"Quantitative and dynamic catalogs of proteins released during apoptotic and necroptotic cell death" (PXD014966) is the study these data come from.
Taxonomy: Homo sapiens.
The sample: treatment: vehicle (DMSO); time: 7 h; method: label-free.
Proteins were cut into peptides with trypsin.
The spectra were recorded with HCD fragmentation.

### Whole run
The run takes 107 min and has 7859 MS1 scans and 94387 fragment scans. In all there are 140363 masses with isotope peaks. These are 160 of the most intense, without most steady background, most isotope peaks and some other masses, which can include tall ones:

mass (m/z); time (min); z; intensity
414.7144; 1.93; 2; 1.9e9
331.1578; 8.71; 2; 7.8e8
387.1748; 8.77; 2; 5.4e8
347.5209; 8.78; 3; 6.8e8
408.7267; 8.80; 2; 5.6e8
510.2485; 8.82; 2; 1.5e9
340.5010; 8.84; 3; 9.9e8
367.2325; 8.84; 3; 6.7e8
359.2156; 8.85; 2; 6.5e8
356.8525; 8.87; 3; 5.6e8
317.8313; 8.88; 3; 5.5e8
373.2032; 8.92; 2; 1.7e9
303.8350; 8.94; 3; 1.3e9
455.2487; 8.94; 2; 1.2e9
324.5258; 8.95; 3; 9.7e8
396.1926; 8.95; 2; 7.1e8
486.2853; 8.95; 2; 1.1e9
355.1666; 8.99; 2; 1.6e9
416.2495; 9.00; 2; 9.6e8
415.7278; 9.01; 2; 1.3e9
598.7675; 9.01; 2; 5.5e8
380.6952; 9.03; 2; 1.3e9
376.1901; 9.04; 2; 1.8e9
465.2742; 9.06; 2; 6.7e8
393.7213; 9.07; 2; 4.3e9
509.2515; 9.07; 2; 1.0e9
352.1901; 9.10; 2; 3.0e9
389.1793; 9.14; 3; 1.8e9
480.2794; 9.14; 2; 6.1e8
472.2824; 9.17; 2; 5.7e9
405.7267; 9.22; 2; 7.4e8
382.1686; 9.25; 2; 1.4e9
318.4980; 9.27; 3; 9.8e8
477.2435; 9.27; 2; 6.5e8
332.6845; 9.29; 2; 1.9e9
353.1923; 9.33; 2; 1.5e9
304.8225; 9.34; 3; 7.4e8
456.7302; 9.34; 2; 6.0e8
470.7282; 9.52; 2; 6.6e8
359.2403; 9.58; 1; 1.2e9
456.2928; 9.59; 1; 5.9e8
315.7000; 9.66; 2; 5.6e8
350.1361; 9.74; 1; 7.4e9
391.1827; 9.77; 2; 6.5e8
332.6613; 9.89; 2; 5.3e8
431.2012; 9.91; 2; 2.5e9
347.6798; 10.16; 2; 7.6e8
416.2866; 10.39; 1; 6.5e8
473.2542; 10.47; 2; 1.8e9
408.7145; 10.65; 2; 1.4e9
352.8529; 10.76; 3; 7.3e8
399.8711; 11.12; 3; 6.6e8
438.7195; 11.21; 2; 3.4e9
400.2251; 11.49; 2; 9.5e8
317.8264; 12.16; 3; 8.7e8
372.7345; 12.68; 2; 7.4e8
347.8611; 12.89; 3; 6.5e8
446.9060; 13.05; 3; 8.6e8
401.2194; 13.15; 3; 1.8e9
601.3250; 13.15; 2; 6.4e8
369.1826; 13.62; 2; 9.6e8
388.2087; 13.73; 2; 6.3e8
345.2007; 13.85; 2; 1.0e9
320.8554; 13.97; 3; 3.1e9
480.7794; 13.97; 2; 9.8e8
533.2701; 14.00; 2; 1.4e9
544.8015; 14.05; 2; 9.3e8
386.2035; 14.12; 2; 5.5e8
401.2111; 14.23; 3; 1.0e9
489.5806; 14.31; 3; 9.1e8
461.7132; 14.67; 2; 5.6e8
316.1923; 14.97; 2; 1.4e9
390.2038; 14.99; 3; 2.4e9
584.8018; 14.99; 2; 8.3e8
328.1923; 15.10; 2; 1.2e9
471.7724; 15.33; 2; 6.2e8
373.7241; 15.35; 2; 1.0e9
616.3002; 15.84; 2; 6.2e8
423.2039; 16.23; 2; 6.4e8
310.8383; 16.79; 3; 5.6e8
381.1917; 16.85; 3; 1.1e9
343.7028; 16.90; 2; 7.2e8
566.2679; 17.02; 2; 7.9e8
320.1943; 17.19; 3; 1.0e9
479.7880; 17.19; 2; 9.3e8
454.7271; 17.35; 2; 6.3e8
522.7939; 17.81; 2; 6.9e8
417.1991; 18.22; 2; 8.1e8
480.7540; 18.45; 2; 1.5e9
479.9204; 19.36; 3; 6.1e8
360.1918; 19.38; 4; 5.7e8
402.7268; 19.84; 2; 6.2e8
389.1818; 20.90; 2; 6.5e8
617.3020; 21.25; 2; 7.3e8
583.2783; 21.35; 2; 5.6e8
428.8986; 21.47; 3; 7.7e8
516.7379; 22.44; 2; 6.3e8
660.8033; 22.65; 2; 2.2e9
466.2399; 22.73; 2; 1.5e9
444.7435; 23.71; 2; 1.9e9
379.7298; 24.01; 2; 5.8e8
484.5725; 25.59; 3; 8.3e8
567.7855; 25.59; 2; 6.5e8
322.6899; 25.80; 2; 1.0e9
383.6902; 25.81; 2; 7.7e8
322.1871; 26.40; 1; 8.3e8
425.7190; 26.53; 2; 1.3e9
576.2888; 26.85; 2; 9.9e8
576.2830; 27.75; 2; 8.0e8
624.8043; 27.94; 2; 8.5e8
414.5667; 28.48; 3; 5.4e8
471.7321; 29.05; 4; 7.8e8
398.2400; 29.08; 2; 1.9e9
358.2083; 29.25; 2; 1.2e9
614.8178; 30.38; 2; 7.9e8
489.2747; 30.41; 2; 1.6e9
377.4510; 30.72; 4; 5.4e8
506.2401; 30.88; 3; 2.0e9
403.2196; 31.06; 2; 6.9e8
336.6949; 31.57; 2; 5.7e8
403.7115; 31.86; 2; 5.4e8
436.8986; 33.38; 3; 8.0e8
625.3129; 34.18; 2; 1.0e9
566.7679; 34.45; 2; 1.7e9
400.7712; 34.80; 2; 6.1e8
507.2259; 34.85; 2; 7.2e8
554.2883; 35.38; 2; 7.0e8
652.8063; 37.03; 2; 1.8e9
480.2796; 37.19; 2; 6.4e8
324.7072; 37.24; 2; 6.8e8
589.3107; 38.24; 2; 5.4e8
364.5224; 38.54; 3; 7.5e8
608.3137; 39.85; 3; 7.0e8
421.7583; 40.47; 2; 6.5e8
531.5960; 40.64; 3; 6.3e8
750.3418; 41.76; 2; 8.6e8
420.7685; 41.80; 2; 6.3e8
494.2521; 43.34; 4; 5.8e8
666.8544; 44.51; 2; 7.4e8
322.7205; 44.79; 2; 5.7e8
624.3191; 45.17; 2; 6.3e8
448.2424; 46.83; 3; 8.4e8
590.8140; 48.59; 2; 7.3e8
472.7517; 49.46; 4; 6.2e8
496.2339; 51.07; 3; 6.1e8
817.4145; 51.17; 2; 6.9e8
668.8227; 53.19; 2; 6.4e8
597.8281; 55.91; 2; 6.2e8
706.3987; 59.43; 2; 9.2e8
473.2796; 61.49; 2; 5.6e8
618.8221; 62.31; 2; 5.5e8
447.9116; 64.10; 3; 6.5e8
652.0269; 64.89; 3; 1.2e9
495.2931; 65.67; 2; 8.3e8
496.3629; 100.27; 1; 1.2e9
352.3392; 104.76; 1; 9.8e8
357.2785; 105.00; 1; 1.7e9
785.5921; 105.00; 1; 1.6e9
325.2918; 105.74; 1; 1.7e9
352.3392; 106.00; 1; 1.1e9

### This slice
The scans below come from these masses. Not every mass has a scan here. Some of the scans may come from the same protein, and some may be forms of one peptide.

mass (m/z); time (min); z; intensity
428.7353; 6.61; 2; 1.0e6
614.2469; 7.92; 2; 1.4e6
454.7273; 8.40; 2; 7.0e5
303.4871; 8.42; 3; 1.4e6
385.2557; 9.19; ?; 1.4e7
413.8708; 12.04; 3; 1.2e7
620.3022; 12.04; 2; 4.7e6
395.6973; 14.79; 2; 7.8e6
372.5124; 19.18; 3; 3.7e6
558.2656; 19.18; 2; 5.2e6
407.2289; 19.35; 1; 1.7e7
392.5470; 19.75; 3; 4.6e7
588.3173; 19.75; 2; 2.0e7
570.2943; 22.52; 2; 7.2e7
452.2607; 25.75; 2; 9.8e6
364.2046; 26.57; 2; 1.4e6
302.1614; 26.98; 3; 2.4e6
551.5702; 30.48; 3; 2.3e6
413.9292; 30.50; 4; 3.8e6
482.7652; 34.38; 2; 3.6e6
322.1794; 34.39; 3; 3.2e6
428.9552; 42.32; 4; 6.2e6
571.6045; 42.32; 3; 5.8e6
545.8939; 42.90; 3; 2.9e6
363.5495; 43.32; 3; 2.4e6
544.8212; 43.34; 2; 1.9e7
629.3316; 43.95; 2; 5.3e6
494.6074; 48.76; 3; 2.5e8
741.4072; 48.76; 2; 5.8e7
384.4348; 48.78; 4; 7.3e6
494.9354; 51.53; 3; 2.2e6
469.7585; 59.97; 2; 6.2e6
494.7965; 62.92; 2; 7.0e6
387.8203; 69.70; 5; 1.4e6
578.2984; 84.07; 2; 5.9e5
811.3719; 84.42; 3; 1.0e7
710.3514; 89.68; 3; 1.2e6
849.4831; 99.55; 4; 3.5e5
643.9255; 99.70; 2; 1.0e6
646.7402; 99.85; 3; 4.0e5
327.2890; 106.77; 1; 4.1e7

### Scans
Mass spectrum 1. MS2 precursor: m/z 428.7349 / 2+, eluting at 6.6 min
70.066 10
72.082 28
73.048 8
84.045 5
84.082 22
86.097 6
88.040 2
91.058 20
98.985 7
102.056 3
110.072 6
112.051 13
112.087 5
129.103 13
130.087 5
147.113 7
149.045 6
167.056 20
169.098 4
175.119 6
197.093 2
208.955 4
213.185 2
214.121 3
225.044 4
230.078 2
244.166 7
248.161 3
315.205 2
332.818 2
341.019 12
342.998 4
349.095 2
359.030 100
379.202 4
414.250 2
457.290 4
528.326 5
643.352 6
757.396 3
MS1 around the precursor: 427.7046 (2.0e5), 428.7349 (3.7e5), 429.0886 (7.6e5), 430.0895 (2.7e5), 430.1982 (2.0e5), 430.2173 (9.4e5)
Fragment assignments: 70.07: P immonium, 72.08: V immonium, 84.08: K-NH3 immonium, 88.04: D immonium, 112.09: R-NH3 immonium, 129.10: y1-H2O, 130.09: y1-NH3, 147.11: y1, 197.09: b2-NH3, 214.12: b2, 244.17: y2, 379.20: y7++, 457.29: y4, 528.33: y5, 643.35: y6, 757.40: y7
Peptide call: VNDAGRPK
Match confidence: very high, 99%
From: Heat shock cognate 71 kDa protein (HSPA8, P11142)

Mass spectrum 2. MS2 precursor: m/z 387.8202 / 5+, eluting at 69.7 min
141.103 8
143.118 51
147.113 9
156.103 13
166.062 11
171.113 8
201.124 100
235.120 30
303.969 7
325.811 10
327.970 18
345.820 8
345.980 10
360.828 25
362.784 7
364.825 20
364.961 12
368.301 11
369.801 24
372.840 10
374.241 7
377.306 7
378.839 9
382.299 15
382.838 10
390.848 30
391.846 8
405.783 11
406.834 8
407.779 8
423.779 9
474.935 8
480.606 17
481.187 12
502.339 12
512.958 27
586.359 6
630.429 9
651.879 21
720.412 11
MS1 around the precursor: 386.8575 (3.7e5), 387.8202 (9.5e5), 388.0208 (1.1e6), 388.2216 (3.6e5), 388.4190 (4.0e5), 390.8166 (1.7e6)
Fragment assignments: 143.12: a2, 147.11: y1, 171.11: b2, 374.24: y3, 407.78: y7++, 480.61: y12+++, 481.19: internal-PHMD, 502.34: y4, 512.96: y13+++, 586.36: y10++, 630.43: y5, 651.88: y11++, 720.41: y12++
Peptide call: AVDIPHMDIEALKKLNK
Match confidence: very high, 99%
From: Large ribosomal subunit protein uL1 (RPL10A, P62906)

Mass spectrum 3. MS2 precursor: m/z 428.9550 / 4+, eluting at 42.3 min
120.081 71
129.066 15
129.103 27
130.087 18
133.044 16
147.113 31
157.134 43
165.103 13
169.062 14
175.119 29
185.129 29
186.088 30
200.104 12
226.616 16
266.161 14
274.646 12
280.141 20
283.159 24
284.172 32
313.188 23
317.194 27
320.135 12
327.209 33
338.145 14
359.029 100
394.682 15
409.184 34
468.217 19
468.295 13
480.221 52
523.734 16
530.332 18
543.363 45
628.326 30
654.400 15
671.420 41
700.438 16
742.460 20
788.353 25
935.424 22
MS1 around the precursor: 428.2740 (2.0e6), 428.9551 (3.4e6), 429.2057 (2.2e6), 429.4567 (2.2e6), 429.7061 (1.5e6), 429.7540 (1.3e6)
Fragment assignments: 120.08: F immonium, 129.10: y1-H2O, 130.09: y1-NH3, 133.04: C(cam) immonium, 147.11: y1, 266.16: y2-H2O, 280.14: b3, 284.17: y2, 320.14: internal-AHE-H2O, 338.15: internal-AHE, 394.68: y6++, 409.18: b4, 468.22: y7++, 468.30: y4, 480.22: b5, 523.73: y8-NH3++, 628.33: y5, 788.35: y6, 935.42: y7
Peptide call: AAHEALGQFC(+57.02)C(+57.02)ALHK
Match confidence: very high, 99%
From: Importin-4 (IPO4, Q8TEX9)
Likely co-fragmented peptide: LAQILAAR (2+, m/z 428.27): 175.12: y1, 185.13: b2, 313.19: b3, 317.19: y3, 543.36: y5, 671.42: y6, 742.46: y7

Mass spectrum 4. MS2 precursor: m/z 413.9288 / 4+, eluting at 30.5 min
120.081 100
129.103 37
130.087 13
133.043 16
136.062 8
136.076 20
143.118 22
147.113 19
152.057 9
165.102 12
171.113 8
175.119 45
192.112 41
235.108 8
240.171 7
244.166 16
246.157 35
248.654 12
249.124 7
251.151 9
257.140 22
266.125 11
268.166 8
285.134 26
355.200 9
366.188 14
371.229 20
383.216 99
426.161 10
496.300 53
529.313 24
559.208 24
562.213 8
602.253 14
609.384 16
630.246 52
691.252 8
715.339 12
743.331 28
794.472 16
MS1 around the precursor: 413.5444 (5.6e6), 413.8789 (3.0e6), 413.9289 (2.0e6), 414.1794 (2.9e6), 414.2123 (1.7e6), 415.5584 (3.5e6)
Fragment assignments: 120.08: F immonium, 129.10: y1-H2O, 130.09: y1-NH3, 133.04: a1, 147.11: y1, 244.17: y2, 355.20: y3-NH3, 562.21: b4-NH3, 691.25: b5-NH3
Peptide call: C(+57.02)DRFEFEC(+57.02)HQPK
Match confidence: low, 60%
From: Sortilin-related receptor (SORL1, Q92673), if the peptide is right
Likely co-fragmented peptide: HFC(+57.02)GGALIHAR (3+, m/z 413.55): 175.12: y1, 246.16: y2, 285.13: b2, 383.22: y3, 496.30: y4, 559.21: b5, 609.38: y5, 630.25: b6, 743.33: b7

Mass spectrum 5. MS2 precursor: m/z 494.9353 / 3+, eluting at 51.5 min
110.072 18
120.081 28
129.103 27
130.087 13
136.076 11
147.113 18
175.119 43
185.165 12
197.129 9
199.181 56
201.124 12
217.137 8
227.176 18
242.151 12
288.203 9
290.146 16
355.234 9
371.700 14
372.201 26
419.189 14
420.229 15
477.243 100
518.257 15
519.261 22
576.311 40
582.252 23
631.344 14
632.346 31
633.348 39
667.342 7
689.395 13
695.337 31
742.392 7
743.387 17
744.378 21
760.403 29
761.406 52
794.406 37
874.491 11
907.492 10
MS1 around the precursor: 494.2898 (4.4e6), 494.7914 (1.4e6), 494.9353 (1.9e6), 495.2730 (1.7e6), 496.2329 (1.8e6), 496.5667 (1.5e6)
Fragment assignments: 110.07: H immonium, 175.12: y1, 477.24: y5, 576.31: y6, 582.25: b5, 667.34: a6, 689.40: y7, 695.34: b6, 794.41: b7, 907.49: b8
Peptide call: SQ(+0.98)IHDIVLVGGSTR
Match confidence: high, 85%
From: Heat shock cognate 71 kDa protein (HSPA8, P11142)

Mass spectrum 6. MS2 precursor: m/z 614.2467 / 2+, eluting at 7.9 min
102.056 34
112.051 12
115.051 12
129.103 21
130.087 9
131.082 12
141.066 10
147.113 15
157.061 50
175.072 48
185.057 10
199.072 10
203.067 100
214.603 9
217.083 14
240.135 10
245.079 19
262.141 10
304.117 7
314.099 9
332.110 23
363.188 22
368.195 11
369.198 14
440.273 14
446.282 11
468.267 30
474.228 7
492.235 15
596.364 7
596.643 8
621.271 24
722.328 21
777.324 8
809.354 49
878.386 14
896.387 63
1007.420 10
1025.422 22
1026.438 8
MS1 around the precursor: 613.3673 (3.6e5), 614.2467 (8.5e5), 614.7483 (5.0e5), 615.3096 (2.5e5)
Fragment assignments: 102.06: E immonium, 129.10: y1-H2O, 130.09: y1-NH3, 147.11: y1, 175.07: a2, 185.06: b2-H2O, 199.07: internal-ES-H2O, 203.07: b2, 217.08: internal-ES, 245.08: internal-DE, 262.14: y2, 304.12: a3, 314.10: b3-H2O, 332.11: b3, 363.19: y3, 492.24: y4, 621.27: y5, 722.33: y6, 809.35: y7, 878.39: y8-H2O, 896.39: y8, 1007.42: y9-H2O, 1025.42: y9
Peptide call: SDESSTEETDK
Match confidence: very high, 99%
From: THO complex subunit 2 (THOC2, Q8NI27)

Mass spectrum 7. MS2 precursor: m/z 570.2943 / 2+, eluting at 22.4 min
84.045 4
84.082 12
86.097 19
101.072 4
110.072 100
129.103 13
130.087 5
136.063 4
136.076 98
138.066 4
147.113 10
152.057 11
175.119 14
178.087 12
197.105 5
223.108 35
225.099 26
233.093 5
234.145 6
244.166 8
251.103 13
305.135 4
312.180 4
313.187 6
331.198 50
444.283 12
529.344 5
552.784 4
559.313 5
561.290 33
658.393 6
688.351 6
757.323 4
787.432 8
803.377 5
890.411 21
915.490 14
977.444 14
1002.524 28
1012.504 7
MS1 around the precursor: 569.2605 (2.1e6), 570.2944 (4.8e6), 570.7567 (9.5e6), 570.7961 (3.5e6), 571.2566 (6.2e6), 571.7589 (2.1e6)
Fragment assignments: 84.05: E-H2O immonium, 86.10: L/I immonium, 101.07: Q immonium, 110.07: H immonium, 175.12: y1, 197.11: a2, 225.10: b2, 233.09: b4-NH3++, 529.34: y4, 561.29: prec-H2O++, 658.39: y5, 787.43: y6, 915.49: y7, 1002.52: y8
Peptide call: HSQEELLQR
Match confidence: very high, 99%
From: Enhancer of mRNA-decapping protein 4 (EDC4, Q6P2E9)

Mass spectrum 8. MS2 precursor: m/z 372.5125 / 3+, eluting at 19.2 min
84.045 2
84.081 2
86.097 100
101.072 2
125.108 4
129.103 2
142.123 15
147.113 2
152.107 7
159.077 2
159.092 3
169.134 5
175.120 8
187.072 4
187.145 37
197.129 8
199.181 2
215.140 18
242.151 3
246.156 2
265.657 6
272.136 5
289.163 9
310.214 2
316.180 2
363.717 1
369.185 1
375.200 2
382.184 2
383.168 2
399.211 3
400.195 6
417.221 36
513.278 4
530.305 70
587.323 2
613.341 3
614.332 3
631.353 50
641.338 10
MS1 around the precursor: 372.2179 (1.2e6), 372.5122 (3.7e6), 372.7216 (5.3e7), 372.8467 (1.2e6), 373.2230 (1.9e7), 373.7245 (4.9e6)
Fragment assignments: 84.05: E-H2O immonium, 159.09: W immonium, 175.12: y1, 246.16: y2, 272.14: y4-H2O++, 369.19: b3, 375.20: y3
Peptide call: RPDEGWEAR
Match confidence: high, 90%
From: SUN domain-containing protein 2 (SUN2, Q9UH99)

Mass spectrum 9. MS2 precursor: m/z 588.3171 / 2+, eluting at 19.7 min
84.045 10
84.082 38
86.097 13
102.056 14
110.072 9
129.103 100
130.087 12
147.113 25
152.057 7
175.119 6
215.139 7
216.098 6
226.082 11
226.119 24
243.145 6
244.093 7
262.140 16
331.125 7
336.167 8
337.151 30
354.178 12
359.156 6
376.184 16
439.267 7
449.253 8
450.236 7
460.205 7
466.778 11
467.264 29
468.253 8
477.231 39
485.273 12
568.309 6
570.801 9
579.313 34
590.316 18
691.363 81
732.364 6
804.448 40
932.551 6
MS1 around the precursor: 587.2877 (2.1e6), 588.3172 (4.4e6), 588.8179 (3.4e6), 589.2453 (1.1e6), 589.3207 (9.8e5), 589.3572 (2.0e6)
Fragment assignments: 84.05: E-H2O immonium, 84.08: K-NH3 immonium, 86.10: L/I immonium, 102.06: a1, 129.10: y1-H2O, 130.09: y1-NH3, 147.11: y1, 215.14: internal-IT, 216.10: a2, 226.08: b2-H2O, 243.15: internal-NK, 244.09: b2, 262.14: y2, 331.13: internal-TND, 354.18: b3-H2O, 359.16: y3-NH3, 376.18: y3, 460.21: y4-NH3, 466.78: y8++, 467.26: b4-H2O, 477.23: y4, 485.27: b4, 568.31: b5-H2O, 579.31: prec-H2O++, 590.32: y5, 691.36: y6, 804.45: y7, 932.55: y8
Peptide call: ENKITITNDK
Match confidence: very high, 99%
From: Heat shock cognate 71 kDa protein (HSPA8, P11142) (or a close relative)

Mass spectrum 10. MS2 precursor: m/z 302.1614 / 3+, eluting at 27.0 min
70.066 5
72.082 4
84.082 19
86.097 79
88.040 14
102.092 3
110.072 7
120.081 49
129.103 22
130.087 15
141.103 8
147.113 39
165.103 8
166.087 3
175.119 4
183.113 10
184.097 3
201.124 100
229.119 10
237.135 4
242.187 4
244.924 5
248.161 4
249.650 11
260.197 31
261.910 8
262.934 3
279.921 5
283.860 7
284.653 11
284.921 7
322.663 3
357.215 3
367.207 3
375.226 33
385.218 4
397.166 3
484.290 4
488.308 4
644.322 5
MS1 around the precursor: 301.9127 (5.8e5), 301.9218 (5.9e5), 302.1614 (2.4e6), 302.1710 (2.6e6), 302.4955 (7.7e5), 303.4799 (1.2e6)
Fragment assignments: 72.08: V immonium, 84.08: K-NH3 immonium, 86.10: L/I immonium, 110.07: H immonium, 120.08: F immonium, 129.10: y1-H2O, 130.09: y1-NH3, 147.11: y1, 248.16: y2, 322.66: y5++, 367.21: y3-H2O, 385.22: y3, 397.17: internal-C(+57.02)VH, 484.29: y4, 644.32: y5
Peptide call: LFC(+57.02)VHTK
Match confidence: very high, 99%
From: Enhancer of mRNA-decapping protein 4 (EDC4, Q6P2E9)

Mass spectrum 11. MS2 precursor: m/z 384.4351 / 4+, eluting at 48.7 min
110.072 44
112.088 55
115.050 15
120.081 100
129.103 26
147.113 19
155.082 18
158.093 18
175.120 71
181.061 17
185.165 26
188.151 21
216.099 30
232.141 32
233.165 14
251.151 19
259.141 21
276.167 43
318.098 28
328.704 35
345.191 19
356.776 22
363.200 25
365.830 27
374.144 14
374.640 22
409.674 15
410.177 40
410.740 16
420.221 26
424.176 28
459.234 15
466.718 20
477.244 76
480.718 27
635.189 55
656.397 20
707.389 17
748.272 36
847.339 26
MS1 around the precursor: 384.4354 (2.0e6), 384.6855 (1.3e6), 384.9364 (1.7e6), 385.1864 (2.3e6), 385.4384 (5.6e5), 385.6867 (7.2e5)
Fragment assignments: 110.07: H immonium, 112.09: R-NH3 immonium, 158.09: y1-NH3, 175.12: y1, 216.10: b2, 259.14: y2-NH3, 276.17: y2, 345.19: y3-H2O, 363.20: y3, 420.22: y4, 459.23: y5-H2O, 477.24: y5
Peptide call: SQIHDIVLVGGSTR and an iron(III) ion in place of three protons (+52.911 Da), position not fixed by the fragments
Match confidence: low, 40%
From: Heat shock cognate 71 kDa protein (HSPA8, P11142), if the peptide is right

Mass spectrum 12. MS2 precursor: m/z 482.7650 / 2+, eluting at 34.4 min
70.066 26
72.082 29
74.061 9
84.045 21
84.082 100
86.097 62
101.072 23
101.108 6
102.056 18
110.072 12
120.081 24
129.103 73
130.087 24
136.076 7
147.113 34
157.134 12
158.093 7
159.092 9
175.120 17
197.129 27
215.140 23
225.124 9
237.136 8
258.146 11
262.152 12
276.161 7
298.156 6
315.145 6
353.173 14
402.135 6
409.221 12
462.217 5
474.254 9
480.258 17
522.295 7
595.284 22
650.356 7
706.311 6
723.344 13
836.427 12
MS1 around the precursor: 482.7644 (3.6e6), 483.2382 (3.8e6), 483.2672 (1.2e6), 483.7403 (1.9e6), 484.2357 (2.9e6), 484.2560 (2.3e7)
Fragment assignments: 72.08: V immonium, 84.05: E-H2O immonium, 84.08: K-NH3 immonium, 101.07: Q immonium, 101.11: a1, 102.06: E immonium, 120.08: F immonium, 129.10: y1-H2O, 130.09: y1-NH3, 147.11: y1, 159.09: W immonium, 258.15: y2-H2O, 298.16: b2-NH3, 462.22: internal-WQF, 474.25: prec-NH3++, 522.30: y4, 650.36: y5, 836.43: y6
Peptide call: KWQFVEK
Match confidence: very high, 99%
From: Ribonuclease H2 subunit A (RNASEH2A, O75792)
Likely co-fragmented peptide: ELQDAFSR (2+, m/z 483.24): 175.12: y1, 262.15: y2, 409.22: y3, 480.26: y4, 595.28: y5, 723.34: y6

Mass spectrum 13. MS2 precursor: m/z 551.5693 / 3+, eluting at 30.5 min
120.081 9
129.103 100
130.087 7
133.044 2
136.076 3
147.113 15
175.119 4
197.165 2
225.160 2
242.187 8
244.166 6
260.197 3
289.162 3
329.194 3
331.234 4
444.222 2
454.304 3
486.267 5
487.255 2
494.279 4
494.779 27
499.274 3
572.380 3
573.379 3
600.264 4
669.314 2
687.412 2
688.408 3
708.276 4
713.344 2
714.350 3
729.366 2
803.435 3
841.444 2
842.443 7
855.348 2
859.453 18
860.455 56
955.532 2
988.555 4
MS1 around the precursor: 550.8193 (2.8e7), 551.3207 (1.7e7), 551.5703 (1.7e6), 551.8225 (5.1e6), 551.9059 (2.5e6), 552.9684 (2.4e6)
Fragment assignments: 120.08: F immonium, 129.10: y1-H2O, 130.09: y1-NH3, 133.04: a1, 147.11: y1, 244.17: y2, 669.31: y5, 708.28: b5, 855.35: b6
Peptide call: C(+57.02)DRFEFEC(+57.02)HQPK
Match confidence: high, 90%
From: Sortilin-related receptor (SORL1, Q92673)
Likely co-fragmented peptide: LKGDDLQAIK (2+, m/z 550.82): 242.19: b2, 260.20: y2, 331.23: y3, 572.38: y5, 841.44: b8, 859.45: y8

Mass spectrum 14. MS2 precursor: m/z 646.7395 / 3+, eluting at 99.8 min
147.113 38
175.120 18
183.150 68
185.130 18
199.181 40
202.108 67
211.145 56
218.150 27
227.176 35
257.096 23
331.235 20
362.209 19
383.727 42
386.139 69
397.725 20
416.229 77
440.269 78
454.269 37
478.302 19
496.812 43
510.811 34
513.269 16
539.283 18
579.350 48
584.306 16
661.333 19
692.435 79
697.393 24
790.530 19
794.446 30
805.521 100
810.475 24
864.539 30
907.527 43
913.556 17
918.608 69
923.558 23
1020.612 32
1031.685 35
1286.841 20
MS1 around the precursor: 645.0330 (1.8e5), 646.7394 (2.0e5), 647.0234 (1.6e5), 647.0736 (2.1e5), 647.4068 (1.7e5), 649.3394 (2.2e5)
Fragment assignments: 147.11: y1, 183.15: a2, 185.13: internal-AL, 199.18: internal-LL-CO, 211.15: b2, 218.15: y2, 227.18: internal-LL, 331.24: y3, 362.21: b7++, 397.73: b8++, 454.27: b9++, 478.30: y4, 510.81: b10++, 513.27: internal-PDTKA, 539.28: internal-PPDTK, 579.35: y5, 584.31: internal-PDTKAA, 692.44: y6, 794.45: b8, 805.52: y7, 864.54: y16++, 907.53: b9, 918.61: y8, 1020.61: b10, 1031.69: y9, 1286.84: y12
Peptide call: IPPDTKAALLLLLTFLAK
Match confidence: very high, 99%
From: Importin-4 (IPO4, Q8TEX9)

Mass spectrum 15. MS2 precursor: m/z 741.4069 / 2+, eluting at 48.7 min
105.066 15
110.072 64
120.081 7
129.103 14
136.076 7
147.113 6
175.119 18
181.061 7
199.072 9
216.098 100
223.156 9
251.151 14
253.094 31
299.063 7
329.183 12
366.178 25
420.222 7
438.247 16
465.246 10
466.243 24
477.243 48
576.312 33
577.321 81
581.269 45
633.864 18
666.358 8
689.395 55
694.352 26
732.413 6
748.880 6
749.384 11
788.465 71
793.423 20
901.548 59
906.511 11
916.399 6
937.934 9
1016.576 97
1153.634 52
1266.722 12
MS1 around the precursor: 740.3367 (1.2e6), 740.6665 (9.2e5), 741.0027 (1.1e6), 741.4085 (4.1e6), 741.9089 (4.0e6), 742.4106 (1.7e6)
Against scan 5, this peptide measures about 0.98 Da lighter. The peaks in common include that scan's y1, y5, y6 and y7. Moved by the same mass: that scan's b5 to 581.27, b6 to 694.35, b7 to 793.42, b8 to 906.51.
Fragment assignments: 110.07: H immonium, 175.12: y1, 199.07: b2-NH3, 216.10: b2, 223.16: internal-IH-CO, 251.15: internal-IH, 253.09: internal-HD, 329.18: b3, 366.18: internal-IHD, 420.22: y4, 438.25: a4, 465.25: internal-HDIV, 466.24: b4, 477.24: y5, 576.31: y6, 577.32: y11++, 581.27: b5, 633.86: y12++, 666.36: a6, 689.40: y7, 694.35: b6, 788.47: y8, 793.42: b7, 901.55: y9, 906.51: b8, 1016.58: y10, 1153.63: y11, 1266.72: y12
Peptide call: SQIHDIVLVGGSTR
Match confidence: very high, 99%
From: Heat shock cognate 71 kDa protein (HSPA8, P11142)

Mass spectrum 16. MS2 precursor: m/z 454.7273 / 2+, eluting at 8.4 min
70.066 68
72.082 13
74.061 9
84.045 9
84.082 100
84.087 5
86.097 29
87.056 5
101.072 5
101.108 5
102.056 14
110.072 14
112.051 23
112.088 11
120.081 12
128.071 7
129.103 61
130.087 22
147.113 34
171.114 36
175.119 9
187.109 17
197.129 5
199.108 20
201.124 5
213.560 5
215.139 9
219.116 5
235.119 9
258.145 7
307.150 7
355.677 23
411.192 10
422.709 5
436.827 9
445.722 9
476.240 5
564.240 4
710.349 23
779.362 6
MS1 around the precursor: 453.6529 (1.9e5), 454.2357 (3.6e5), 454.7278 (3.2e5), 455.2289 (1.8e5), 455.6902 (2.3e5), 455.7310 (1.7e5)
Fragment assignments: 70.07: P immonium, 74.06: T immonium, 84.05: E-H2O immonium, 84.08: K-NH3 immonium, 101.11: K immonium, 102.06: E immonium, 110.07: H immonium, 129.10: y1-H2O, 130.09: y1-NH3, 147.11: y1, 171.11: a2, 199.11: b2, 258.15: y2-H2O, 307.15: y5++, 355.68: y6++, 445.72: prec-H2O++, 476.24: y4, 564.24: internal-PHEAE, 710.35: y6
Peptide call: PTPHEAEK
Match confidence: high, 95%
From: Regulator of G-protein signaling 19 (RGS19, P49795)

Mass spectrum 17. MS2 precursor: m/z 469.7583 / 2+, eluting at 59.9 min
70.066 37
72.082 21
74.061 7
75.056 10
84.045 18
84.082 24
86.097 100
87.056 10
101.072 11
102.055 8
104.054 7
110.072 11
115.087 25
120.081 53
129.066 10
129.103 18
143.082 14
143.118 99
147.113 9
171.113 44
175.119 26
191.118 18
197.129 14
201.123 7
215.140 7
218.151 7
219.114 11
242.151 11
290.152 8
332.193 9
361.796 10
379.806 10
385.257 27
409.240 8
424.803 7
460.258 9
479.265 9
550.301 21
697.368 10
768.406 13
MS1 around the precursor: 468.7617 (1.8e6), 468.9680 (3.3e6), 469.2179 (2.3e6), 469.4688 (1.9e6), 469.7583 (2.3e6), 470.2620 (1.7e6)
Fragment assignments: 84.08: K-NH3 immonium, 86.10: L/I immonium, 87.06: N immonium, 120.08: F immonium, 129.10: y1-H2O, 143.12: a2, 147.11: y1, 171.11: b2, 191.12: internal-AF-CO, 201.12: y2-NH3, 218.15: y2, 219.11: internal-AF, 242.15: b3, 290.15: internal-AFA, 332.19: y3, 460.26: b5, 479.27: y4, 550.30: y5, 697.37: y6, 768.41: y7
Peptide call: GIAFAFNAK
Match confidence: very high, 99%
From: Exportin-7 (XPO7, Q9UIA9)

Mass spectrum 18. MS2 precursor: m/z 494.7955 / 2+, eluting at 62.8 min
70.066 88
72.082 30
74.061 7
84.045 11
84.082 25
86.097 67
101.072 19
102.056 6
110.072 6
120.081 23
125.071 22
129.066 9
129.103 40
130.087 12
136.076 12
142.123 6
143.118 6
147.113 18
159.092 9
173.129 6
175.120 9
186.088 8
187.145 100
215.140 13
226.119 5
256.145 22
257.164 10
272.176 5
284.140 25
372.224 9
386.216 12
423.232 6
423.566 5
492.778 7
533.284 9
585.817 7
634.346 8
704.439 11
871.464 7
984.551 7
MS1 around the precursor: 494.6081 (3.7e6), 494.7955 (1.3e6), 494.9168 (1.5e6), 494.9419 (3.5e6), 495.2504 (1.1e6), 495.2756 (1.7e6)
Fragment assignments: 72.08: V immonium, 74.06: T immonium, 84.08: K-NH3 immonium, 86.10: L/I immonium, 101.07: a2, 129.07: b2, 129.10: y1-H2O, 130.09: y1-NH3, 147.11: y1, 186.09: b3, 704.44: y6
Peptide call: AGGVMTVLIK
Match confidence: moderate, 70%
From: Heat shock cognate 71 kDa protein (HSPA8, P11142), if the peptide is right

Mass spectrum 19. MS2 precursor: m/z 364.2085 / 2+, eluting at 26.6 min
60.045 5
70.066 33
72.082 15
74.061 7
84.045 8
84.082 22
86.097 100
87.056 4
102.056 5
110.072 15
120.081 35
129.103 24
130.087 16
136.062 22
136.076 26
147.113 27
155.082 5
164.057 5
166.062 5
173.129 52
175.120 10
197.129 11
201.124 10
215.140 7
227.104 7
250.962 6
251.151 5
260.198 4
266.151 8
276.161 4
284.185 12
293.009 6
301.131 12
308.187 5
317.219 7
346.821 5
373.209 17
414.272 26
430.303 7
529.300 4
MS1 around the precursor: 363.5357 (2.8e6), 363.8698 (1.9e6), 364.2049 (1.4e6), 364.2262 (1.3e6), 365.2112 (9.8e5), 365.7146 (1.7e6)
Fragment assignments: nothing assigned
Peptide call: unassigned

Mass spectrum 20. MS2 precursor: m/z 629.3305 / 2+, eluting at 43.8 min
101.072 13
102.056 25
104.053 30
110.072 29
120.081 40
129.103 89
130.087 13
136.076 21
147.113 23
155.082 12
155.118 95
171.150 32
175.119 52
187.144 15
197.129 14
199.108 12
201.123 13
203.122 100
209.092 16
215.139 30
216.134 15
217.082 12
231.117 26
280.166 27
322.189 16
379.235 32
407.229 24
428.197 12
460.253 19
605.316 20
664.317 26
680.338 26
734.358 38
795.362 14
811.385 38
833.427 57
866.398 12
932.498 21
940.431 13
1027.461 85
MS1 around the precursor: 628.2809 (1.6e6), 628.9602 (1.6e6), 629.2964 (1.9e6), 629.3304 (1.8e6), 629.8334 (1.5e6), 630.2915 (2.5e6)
Fragment assignments: 102.06: a1, 129.10: y1-H2O, 130.09: y1-NH3, 147.11: y1, 199.11: a2, 209.09: b2-H2O, 407.23: b4-H2O, 605.32: y5, 734.36: y6, 833.43: y7, 932.50: y8
Peptide call: EPVVVETVEEK
Match confidence: very high, 99%
From: Large ribosomal subunit protein mL50 (MRPL50, Q8N5N7)
Likely co-fragmented peptide: SKPGAAMVEM(+15.99)ADGYAVDR (3+, m/z 628.63): 175.12: y1, 216.13: b2, 460.25: y4, 680.34: y6, 795.36: y7, 866.40: y8

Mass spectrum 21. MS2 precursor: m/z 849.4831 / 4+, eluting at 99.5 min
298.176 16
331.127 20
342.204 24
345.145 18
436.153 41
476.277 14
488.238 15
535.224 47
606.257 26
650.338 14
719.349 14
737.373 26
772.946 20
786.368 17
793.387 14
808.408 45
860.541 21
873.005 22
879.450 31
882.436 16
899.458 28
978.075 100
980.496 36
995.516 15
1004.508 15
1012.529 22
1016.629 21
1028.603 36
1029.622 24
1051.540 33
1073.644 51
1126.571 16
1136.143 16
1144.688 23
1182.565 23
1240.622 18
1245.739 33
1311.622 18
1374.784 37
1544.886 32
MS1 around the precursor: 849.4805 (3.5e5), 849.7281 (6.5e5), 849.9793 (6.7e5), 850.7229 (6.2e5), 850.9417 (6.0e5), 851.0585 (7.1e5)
Fragment assignments: 298.18: internal-VTP, 331.13: b3, 342.20: internal-DLL, 772.95: y15++, 786.37: b7, 860.54: y7, 873.01: y17++, 899.46: b8, 978.08: y19++, 995.52: b9-NH3, 1012.53: b9, 1016.63: y9, 1028.60: y20++, 1073.64: y10, 1144.69: y11, 1245.74: y12, 1374.78: y13, 1544.89: y15
Peptide call: SENVQDLLLLDVTPLSLGIETAGGVMTVLIKR
Match confidence: high, 90%
From: Heat shock cognate 71 kDa protein (HSPA8, P11142)

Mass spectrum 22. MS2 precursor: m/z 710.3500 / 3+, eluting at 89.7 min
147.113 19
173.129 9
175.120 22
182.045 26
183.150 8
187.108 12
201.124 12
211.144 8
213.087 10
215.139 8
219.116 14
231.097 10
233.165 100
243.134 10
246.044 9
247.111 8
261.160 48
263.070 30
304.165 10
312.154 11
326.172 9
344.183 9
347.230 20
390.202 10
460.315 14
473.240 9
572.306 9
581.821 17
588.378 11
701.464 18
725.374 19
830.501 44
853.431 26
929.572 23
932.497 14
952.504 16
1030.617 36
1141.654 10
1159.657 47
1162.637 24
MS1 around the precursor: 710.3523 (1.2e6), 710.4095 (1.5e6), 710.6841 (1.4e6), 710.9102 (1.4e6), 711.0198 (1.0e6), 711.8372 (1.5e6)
Fragment assignments: 175.12: y1, 263.07: b2, 326.17: internal-DPL, 344.18: internal-TEL, 390.20: internal-ELF, 473.24: internal-LFDP, 581.82: y10++, 725.37: y6, 853.43: y7, 952.50: y8, 1162.64: y10
Peptide call: DM(+15.99)VTELFDPLVQGEVQHR
Match confidence: high, 90%
From: EKC/KEOPS complex subunit GON7 (GON7, Q9BXV9)

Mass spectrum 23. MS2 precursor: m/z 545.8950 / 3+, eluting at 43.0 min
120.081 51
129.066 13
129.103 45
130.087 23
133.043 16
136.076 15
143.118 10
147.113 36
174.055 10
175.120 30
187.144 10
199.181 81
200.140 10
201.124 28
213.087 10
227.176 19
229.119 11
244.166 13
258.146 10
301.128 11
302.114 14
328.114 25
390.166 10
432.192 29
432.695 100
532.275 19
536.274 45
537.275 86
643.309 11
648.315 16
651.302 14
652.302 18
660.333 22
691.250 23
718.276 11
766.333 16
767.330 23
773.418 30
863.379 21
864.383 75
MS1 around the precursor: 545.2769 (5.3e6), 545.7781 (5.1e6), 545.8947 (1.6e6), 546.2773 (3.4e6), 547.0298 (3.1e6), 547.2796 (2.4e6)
Fragment assignments: 120.08: F immonium, 129.10: y1-H2O, 130.09: y1-NH3, 133.04: C(cam) immonium, 147.11: y1, 244.17: y2, 691.25: b5
Peptide call: C(+39.99)DRFEFEC(+57.02)HQPK
Match confidence: very low, 35%
From: Sortilin-related receptor (SORL1, Q92673), if the peptide is right

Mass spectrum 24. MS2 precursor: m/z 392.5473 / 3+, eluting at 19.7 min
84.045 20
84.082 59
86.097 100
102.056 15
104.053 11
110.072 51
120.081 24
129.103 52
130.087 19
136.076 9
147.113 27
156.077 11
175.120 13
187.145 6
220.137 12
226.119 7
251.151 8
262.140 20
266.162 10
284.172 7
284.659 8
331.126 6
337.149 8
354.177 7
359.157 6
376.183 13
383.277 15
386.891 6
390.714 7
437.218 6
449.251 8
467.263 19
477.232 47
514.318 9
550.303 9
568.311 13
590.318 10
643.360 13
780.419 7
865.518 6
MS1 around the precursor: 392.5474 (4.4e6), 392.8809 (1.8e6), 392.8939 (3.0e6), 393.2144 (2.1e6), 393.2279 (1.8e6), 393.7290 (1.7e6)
Same neutral mass as scan 9, in a different charge state and at about the same time. Recurring here: scan 9's y1, y2, y3, y4 and y5.
Fragment assignments: 84.05: E-H2O immonium, 84.08: K-NH3 immonium, 86.10: L/I immonium, 102.06: a1, 129.10: y1-H2O, 130.09: y1-NH3, 147.11: y1, 262.14: y2, 284.66: b5-H2O++, 331.13: internal-TND, 354.18: b3-H2O, 359.16: y3-NH3, 376.18: y3, 467.26: b4-H2O, 477.23: y4, 568.31: b5-H2O, 590.32: y5
Peptide call: ENKITITNDK
Match confidence: very high, 99%
From: Heat shock cognate 71 kDa protein (HSPA8, P11142) (or a close relative)
Likely co-fragmented peptide: RILMEHIHK (3+, m/z 392.89): 284.17: y2, 383.28: b3, 514.32: b4, 643.36: b5, 780.42: b6

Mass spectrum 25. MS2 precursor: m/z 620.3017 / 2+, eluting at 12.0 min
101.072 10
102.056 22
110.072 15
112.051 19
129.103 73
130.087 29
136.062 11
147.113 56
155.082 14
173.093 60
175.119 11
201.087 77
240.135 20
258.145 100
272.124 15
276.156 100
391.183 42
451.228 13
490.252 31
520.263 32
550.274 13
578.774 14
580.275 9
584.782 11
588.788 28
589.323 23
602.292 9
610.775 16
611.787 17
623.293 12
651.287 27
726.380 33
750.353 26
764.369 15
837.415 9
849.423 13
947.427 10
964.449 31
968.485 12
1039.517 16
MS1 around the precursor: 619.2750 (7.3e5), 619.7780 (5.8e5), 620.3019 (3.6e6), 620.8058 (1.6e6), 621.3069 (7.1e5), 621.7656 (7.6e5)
Fragment assignments: 101.07: Q immonium, 102.06: E immonium, 110.07: H immonium, 129.10: y1-H2O, 130.09: y1-NH3, 147.11: y1, 173.09: a2, 201.09: b2, 258.15: y2-H2O, 272.12: b3, 276.16: y2, 391.18: y3, 451.23: internal-HVVD, 490.25: y4, 520.26: y9++, 584.78: y10++, 589.32: y5, 611.79: prec-NH3++, 623.29: a6, 651.29: b6, 726.38: y6, 750.35: b7, 837.42: y7-NH3, 849.42: b8, 947.43: b9-NH3, 964.45: b9, 968.49: y8, 1039.52: y9
Peptide call: AEANQHVVDEK
Match confidence: very high, 99%
From: Regulator of G-protein signaling 19 (RGS19, P49795)

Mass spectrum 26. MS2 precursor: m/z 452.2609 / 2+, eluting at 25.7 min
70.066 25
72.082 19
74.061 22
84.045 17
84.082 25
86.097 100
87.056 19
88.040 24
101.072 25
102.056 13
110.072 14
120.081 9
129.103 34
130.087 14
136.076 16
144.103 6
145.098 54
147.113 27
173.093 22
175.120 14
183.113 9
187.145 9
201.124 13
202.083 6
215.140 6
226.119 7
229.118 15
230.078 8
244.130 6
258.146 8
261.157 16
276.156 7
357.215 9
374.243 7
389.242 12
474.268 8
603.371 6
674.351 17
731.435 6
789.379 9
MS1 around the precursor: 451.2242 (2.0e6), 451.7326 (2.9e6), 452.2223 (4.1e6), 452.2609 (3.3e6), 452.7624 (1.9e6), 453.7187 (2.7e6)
Fragment assignments: 74.06: a1, 84.05: E-H2O immonium, 84.08: K-NH3 immonium, 86.10: L/I immonium, 101.07: Q immonium, 102.06: E immonium, 129.10: y1-H2O, 130.09: y1-NH3, 145.10: a2, 147.11: y1, 173.09: b2, 187.15: internal-TI-CO, 215.14: internal-TI, 258.15: y2-H2O, 276.16: y2, 357.22: y6-H2O++, 389.24: y3, 603.37: y5, 731.44: y6
Peptide call: TAQTILEK
Match confidence: very high, 99%
From: Ribonuclease H2 subunit A (RNASEH2A, O75792)

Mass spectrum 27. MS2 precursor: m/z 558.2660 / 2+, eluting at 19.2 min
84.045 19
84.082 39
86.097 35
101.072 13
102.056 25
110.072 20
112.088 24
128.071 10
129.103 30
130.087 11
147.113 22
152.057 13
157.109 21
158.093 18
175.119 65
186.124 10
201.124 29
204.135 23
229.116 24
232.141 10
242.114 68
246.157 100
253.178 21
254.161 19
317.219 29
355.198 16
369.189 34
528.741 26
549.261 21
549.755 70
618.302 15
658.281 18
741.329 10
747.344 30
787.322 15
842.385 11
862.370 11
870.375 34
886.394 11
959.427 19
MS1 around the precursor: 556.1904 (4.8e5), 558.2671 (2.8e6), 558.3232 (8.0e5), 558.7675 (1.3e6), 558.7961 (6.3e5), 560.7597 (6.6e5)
The same neutral mass as scan 8, at another charge and at about the same time. The peaks in common include scan 8's b3, y1 and y2.
Fragment assignments: 84.05: E-H2O immonium, 102.06: E immonium, 112.09: R-NH3 immonium, 157.11: y1-H2O, 158.09: y1-NH3, 175.12: y1, 246.16: y2, 254.16: b2, 369.19: b3, 549.26: prec-H2O++, 549.76: prec-NH3++, 618.30: y5, 741.33: b6, 747.34: y6, 842.39: a7, 862.37: y7, 870.38: b7, 959.43: y8
Peptide call: RPDEGWEAR
Match confidence: very high, 99%
From: SUN domain-containing protein 2 (SUN2, Q9UH99)

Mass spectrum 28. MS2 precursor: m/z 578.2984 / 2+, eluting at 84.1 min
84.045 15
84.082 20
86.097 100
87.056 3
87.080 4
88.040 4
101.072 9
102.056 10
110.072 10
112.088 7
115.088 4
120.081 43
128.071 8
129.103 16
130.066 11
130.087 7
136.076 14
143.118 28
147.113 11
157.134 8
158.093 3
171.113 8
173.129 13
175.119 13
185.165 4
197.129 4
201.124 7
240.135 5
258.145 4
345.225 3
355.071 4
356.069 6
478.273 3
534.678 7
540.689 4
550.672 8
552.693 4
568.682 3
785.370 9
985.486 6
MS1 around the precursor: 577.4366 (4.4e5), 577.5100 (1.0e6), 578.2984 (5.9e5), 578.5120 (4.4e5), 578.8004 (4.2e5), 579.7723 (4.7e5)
Fragment assignments: 84.08: K-NH3 immonium, 86.10: L/I immonium, 120.08: F immonium, 129.10: y1-H2O, 130.09: y1-NH3, 143.12: a2, 147.11: y1, 171.11: b2, 173.13: internal-IS-CO, 201.12: internal-IS, 240.14: b3-H2O, 258.15: b3, 478.27: y4, 785.37: y6, 985.49: y8
Peptide call: GISIC(+57.02)FSMLK
Match confidence: very high, 99%
From: Exportin-7 (XPO7, Q9UIA9)

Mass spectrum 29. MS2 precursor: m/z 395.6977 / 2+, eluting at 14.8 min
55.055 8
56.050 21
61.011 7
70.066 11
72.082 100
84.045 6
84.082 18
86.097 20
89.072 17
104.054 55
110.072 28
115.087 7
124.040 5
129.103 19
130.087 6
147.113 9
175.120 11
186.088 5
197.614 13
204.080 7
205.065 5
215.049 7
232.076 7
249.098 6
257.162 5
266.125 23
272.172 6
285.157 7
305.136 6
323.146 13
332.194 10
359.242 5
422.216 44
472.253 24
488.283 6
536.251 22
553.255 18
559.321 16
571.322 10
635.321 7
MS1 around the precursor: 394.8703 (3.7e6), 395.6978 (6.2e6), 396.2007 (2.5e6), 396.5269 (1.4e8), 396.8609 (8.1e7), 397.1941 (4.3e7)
Fragment assignments: 84.05: E-H2O immonium, 86.10: L/I immonium, 175.12: y1, 204.08: a2, 232.08: b2, 359.24: y3, 488.28: y4, 559.32: y5
Peptide call: AC(+57.02)AEALR
Match confidence: high, 90%
From: Protein ZNRD2 (ZNRD2, O60232)

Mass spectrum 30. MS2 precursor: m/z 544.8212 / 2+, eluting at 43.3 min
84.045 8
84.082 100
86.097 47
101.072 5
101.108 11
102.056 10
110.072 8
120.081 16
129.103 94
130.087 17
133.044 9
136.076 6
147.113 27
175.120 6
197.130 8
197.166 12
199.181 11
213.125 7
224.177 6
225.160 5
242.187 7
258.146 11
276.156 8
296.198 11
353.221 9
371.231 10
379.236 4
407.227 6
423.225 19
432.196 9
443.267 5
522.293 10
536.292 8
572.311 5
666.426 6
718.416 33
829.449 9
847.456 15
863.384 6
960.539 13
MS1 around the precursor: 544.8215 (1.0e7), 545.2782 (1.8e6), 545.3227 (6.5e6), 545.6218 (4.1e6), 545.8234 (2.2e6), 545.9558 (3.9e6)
Fragment assignments: 84.05: E-H2O immonium, 84.08: K-NH3 immonium, 86.10: L/I immonium, 101.11: a1, 102.06: E immonium, 120.08: F immonium, 129.10: y1-H2O, 130.09: y1-NH3, 147.11: y1, 197.13: internal-PV, 224.18: b2-H2O, 225.16: b2-NH3, 242.19: b2, 258.15: y2-H2O, 276.16: y2, 296.20: internal-PVV, 353.22: b3-H2O, 371.23: b3, 423.23: y3, 443.27: internal-PVVF, 522.29: y4, 572.31: internal-PVVFE, 666.43: b6, 718.42: y6, 829.45: y7-H2O, 847.46: y7, 960.54: y8
Peptide call: KLEPVVFEK
Match confidence: very high, 99%
From: Stromal membrane-associated protein 2 (SMAP2, Q8WU79)

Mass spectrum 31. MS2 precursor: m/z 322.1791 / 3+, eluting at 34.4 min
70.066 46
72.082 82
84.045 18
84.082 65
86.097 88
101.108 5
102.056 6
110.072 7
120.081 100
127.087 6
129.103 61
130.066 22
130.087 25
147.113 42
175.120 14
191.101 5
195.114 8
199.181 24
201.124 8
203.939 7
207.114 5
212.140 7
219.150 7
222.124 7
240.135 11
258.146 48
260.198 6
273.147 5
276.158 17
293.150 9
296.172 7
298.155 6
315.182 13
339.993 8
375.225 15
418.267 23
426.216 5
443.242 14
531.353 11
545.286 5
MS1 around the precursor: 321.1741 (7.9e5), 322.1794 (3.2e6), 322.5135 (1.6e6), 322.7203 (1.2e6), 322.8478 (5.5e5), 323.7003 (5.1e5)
Fragment assignments: 72.08: V immonium, 84.05: E-H2O immonium, 84.08: K-NH3 immonium, 101.11: a1, 102.06: E immonium, 120.08: F immonium, 129.10: y1-H2O, 130.09: y1-NH3, 147.11: y1, 222.12: b3++, 258.15: y2-H2O, 276.16: y2, 298.16: b2-NH3, 315.18: b2, 375.23: y3, 426.22: b3-NH3, 443.24: b3
Peptide call: KWQFVEK
Match confidence: very high, 99%
From: Ribonuclease H2 subunit A (RNASEH2A, O75792)

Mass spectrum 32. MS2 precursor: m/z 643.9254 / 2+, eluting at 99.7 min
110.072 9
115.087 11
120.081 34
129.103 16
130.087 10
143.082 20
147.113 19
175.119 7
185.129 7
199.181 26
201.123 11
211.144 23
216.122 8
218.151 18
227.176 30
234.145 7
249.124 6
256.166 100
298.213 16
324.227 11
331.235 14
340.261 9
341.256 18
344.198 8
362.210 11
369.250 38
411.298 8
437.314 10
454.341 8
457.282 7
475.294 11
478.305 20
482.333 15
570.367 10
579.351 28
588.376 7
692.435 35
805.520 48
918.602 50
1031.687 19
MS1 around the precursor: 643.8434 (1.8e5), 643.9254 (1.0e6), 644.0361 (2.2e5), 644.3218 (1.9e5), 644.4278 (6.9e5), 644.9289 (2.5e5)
Against scan 14, this peptide measures about 651.36 Da lighter. Shared peaks include that scan's y2, y3, y4, y5, y6, y7, y8 and y9. Moved by the same mass: that scan's b8 to 143.08 (b2 here), b9 to 256.17 (b3 here), b10 to 369.25 (b4 here).
Fragment assignments: 115.09: a2, 120.08: F immonium, 129.10: y1-H2O, 130.09: y1-NH3, 143.08: b2, 147.11: y1, 185.13: internal-AL, 199.18: internal-LL-CO, 201.12: y2-NH3, 218.15: y2, 227.18: internal-LL, 249.12: internal-TF, 256.17: b3, 298.21: internal-ALL, 331.24: y3, 340.26: internal-LLL, 341.26: a4, 344.20: internal-LTF-H2O, 362.21: internal-LTF, 369.25: b4, 411.30: internal-ALLL, 454.34: a5, 475.29: internal-LLTF, 478.31: y4, 482.33: b5, 579.35: y5, 692.44: y6, 805.52: y7, 918.60: y8, 1031.69: y9
Peptide call: AALLLLLTFLAK
Match confidence: very high, 99%
From: Importin-4 (IPO4, Q8TEX9)

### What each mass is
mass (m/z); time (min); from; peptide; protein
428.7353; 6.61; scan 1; VNDAGRPK; HSPA8
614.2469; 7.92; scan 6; SDESSTEETDK; THOC2
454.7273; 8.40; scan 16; PTPHEAEK; RGS19
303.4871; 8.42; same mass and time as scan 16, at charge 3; PTPHEAEK; RGS19
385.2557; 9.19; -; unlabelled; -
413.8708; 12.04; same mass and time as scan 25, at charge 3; AEANQHVVDEK; RGS19
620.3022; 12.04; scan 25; AEANQHVVDEK; RGS19
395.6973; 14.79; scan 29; AC(+57.02)AEALR; ZNRD2
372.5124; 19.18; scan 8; RPDEGWEAR; SUN2
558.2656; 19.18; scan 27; RPDEGWEAR; SUN2
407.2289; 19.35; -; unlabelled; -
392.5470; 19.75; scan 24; ENKITITNDK; HSPA8 (or a close relative)
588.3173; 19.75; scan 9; ENKITITNDK; HSPA8 (or a close relative)
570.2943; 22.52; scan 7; HSQEELLQR; EDC4
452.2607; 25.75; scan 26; TAQTILEK; RNASEH2A
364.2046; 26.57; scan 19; unlabelled; -
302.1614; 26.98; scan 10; LFC(+57.02)VHTK; EDC4
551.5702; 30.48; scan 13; C(+57.02)DRFEFEC(+57.02)HQPK; SORL1
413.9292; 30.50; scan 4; C(+57.02)DRFEFEC(+57.02)HQPK (uncertain); SORL1, if the peptide is right
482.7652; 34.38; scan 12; KWQFVEK; RNASEH2A
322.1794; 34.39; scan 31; KWQFVEK; RNASEH2A
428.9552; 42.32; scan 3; AAHEALGQFC(+57.02)C(+57.02)ALHK; IPO4
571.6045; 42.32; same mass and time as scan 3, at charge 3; AAHEALGQFC(+57.02)C(+57.02)ALHK; IPO4
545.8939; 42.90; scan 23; C(+39.99)DRFEFEC(+57.02)HQPK (only a guess); SORL1, if the peptide is right
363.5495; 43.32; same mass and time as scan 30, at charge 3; KLEPVVFEK; SMAP2
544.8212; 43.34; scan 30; KLEPVVFEK; SMAP2
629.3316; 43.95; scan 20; EPVVVETVEEK; MRPL50
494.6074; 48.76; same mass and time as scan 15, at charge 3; SQIHDIVLVGGSTR; HSPA8
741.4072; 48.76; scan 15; SQIHDIVLVGGSTR; HSPA8
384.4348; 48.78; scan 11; SQIHDIVLVGGSTR plus an iron(III) ion in place of three protons (+52.911 Da), site not determined (only a guess); HSPA8, if the peptide is right
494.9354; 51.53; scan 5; SQ(+0.98)IHDIVLVGGSTR; HSPA8
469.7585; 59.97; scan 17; GIAFAFNAK; XPO7
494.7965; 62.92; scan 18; AGGVMTVLIK (uncertain); HSPA8, if the peptide is right
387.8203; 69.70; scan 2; AVDIPHMDIEALKKLNK; RPL10A
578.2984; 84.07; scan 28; GISIC(+57.02)FSMLK; XPO7
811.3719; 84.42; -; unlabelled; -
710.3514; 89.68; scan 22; DM(+15.99)VTELFDPLVQGEVQHR; GON7
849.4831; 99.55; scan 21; SENVQDLLLLDVTPLSLGIETAGGVMTVLIKR; HSPA8
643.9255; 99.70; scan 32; AALLLLLTFLAK; IPO4
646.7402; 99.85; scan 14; IPPDTKAALLLLLTFLAK; IPO4
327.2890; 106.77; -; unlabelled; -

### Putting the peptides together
- Scans 1, 5, 9, 15, 21 and 24: 4 peptides of Heat shock cognate 71 kDa protein (HSPA8, P11142). These scans cover residues 95-102, 329-342, 385-416 and 498-507 of its 646 residues. 1 of the peptides could also come from a close relative. Scans 11 and 18 may belong here too.
- Scans 3, 14 and 32: 3 peptides of Importin-4 (IPO4, Q8TEX9). These scans cover residues 716-730 and 1036-1053 of its 1081 residues.
- Scans 7 and 10: 2 peptides of Enhancer of mRNA-decapping protein 4 (EDC4, Q6P2E9). These scans cover residues 508-514 and 966-974 of its 1401 residues.
- Scans 12, 26 and 31: 2 peptides of Ribonuclease H2 subunit A (RNASEH2A, O75792). These scans cover residues 192-198 and 240-247 of its 299 residues.
- Scans 16 and 25: 2 peptides of Regulator of G-protein signaling 19 (RGS19, P49795). These scans cover residues 2-9 and 128-138 of its 217 residues.
- Scans 17 and 28: 2 peptides of Exportin-7 (XPO7, Q9UIA9). These scans cover residues 728-736 and 831-840 of its 1087 residues.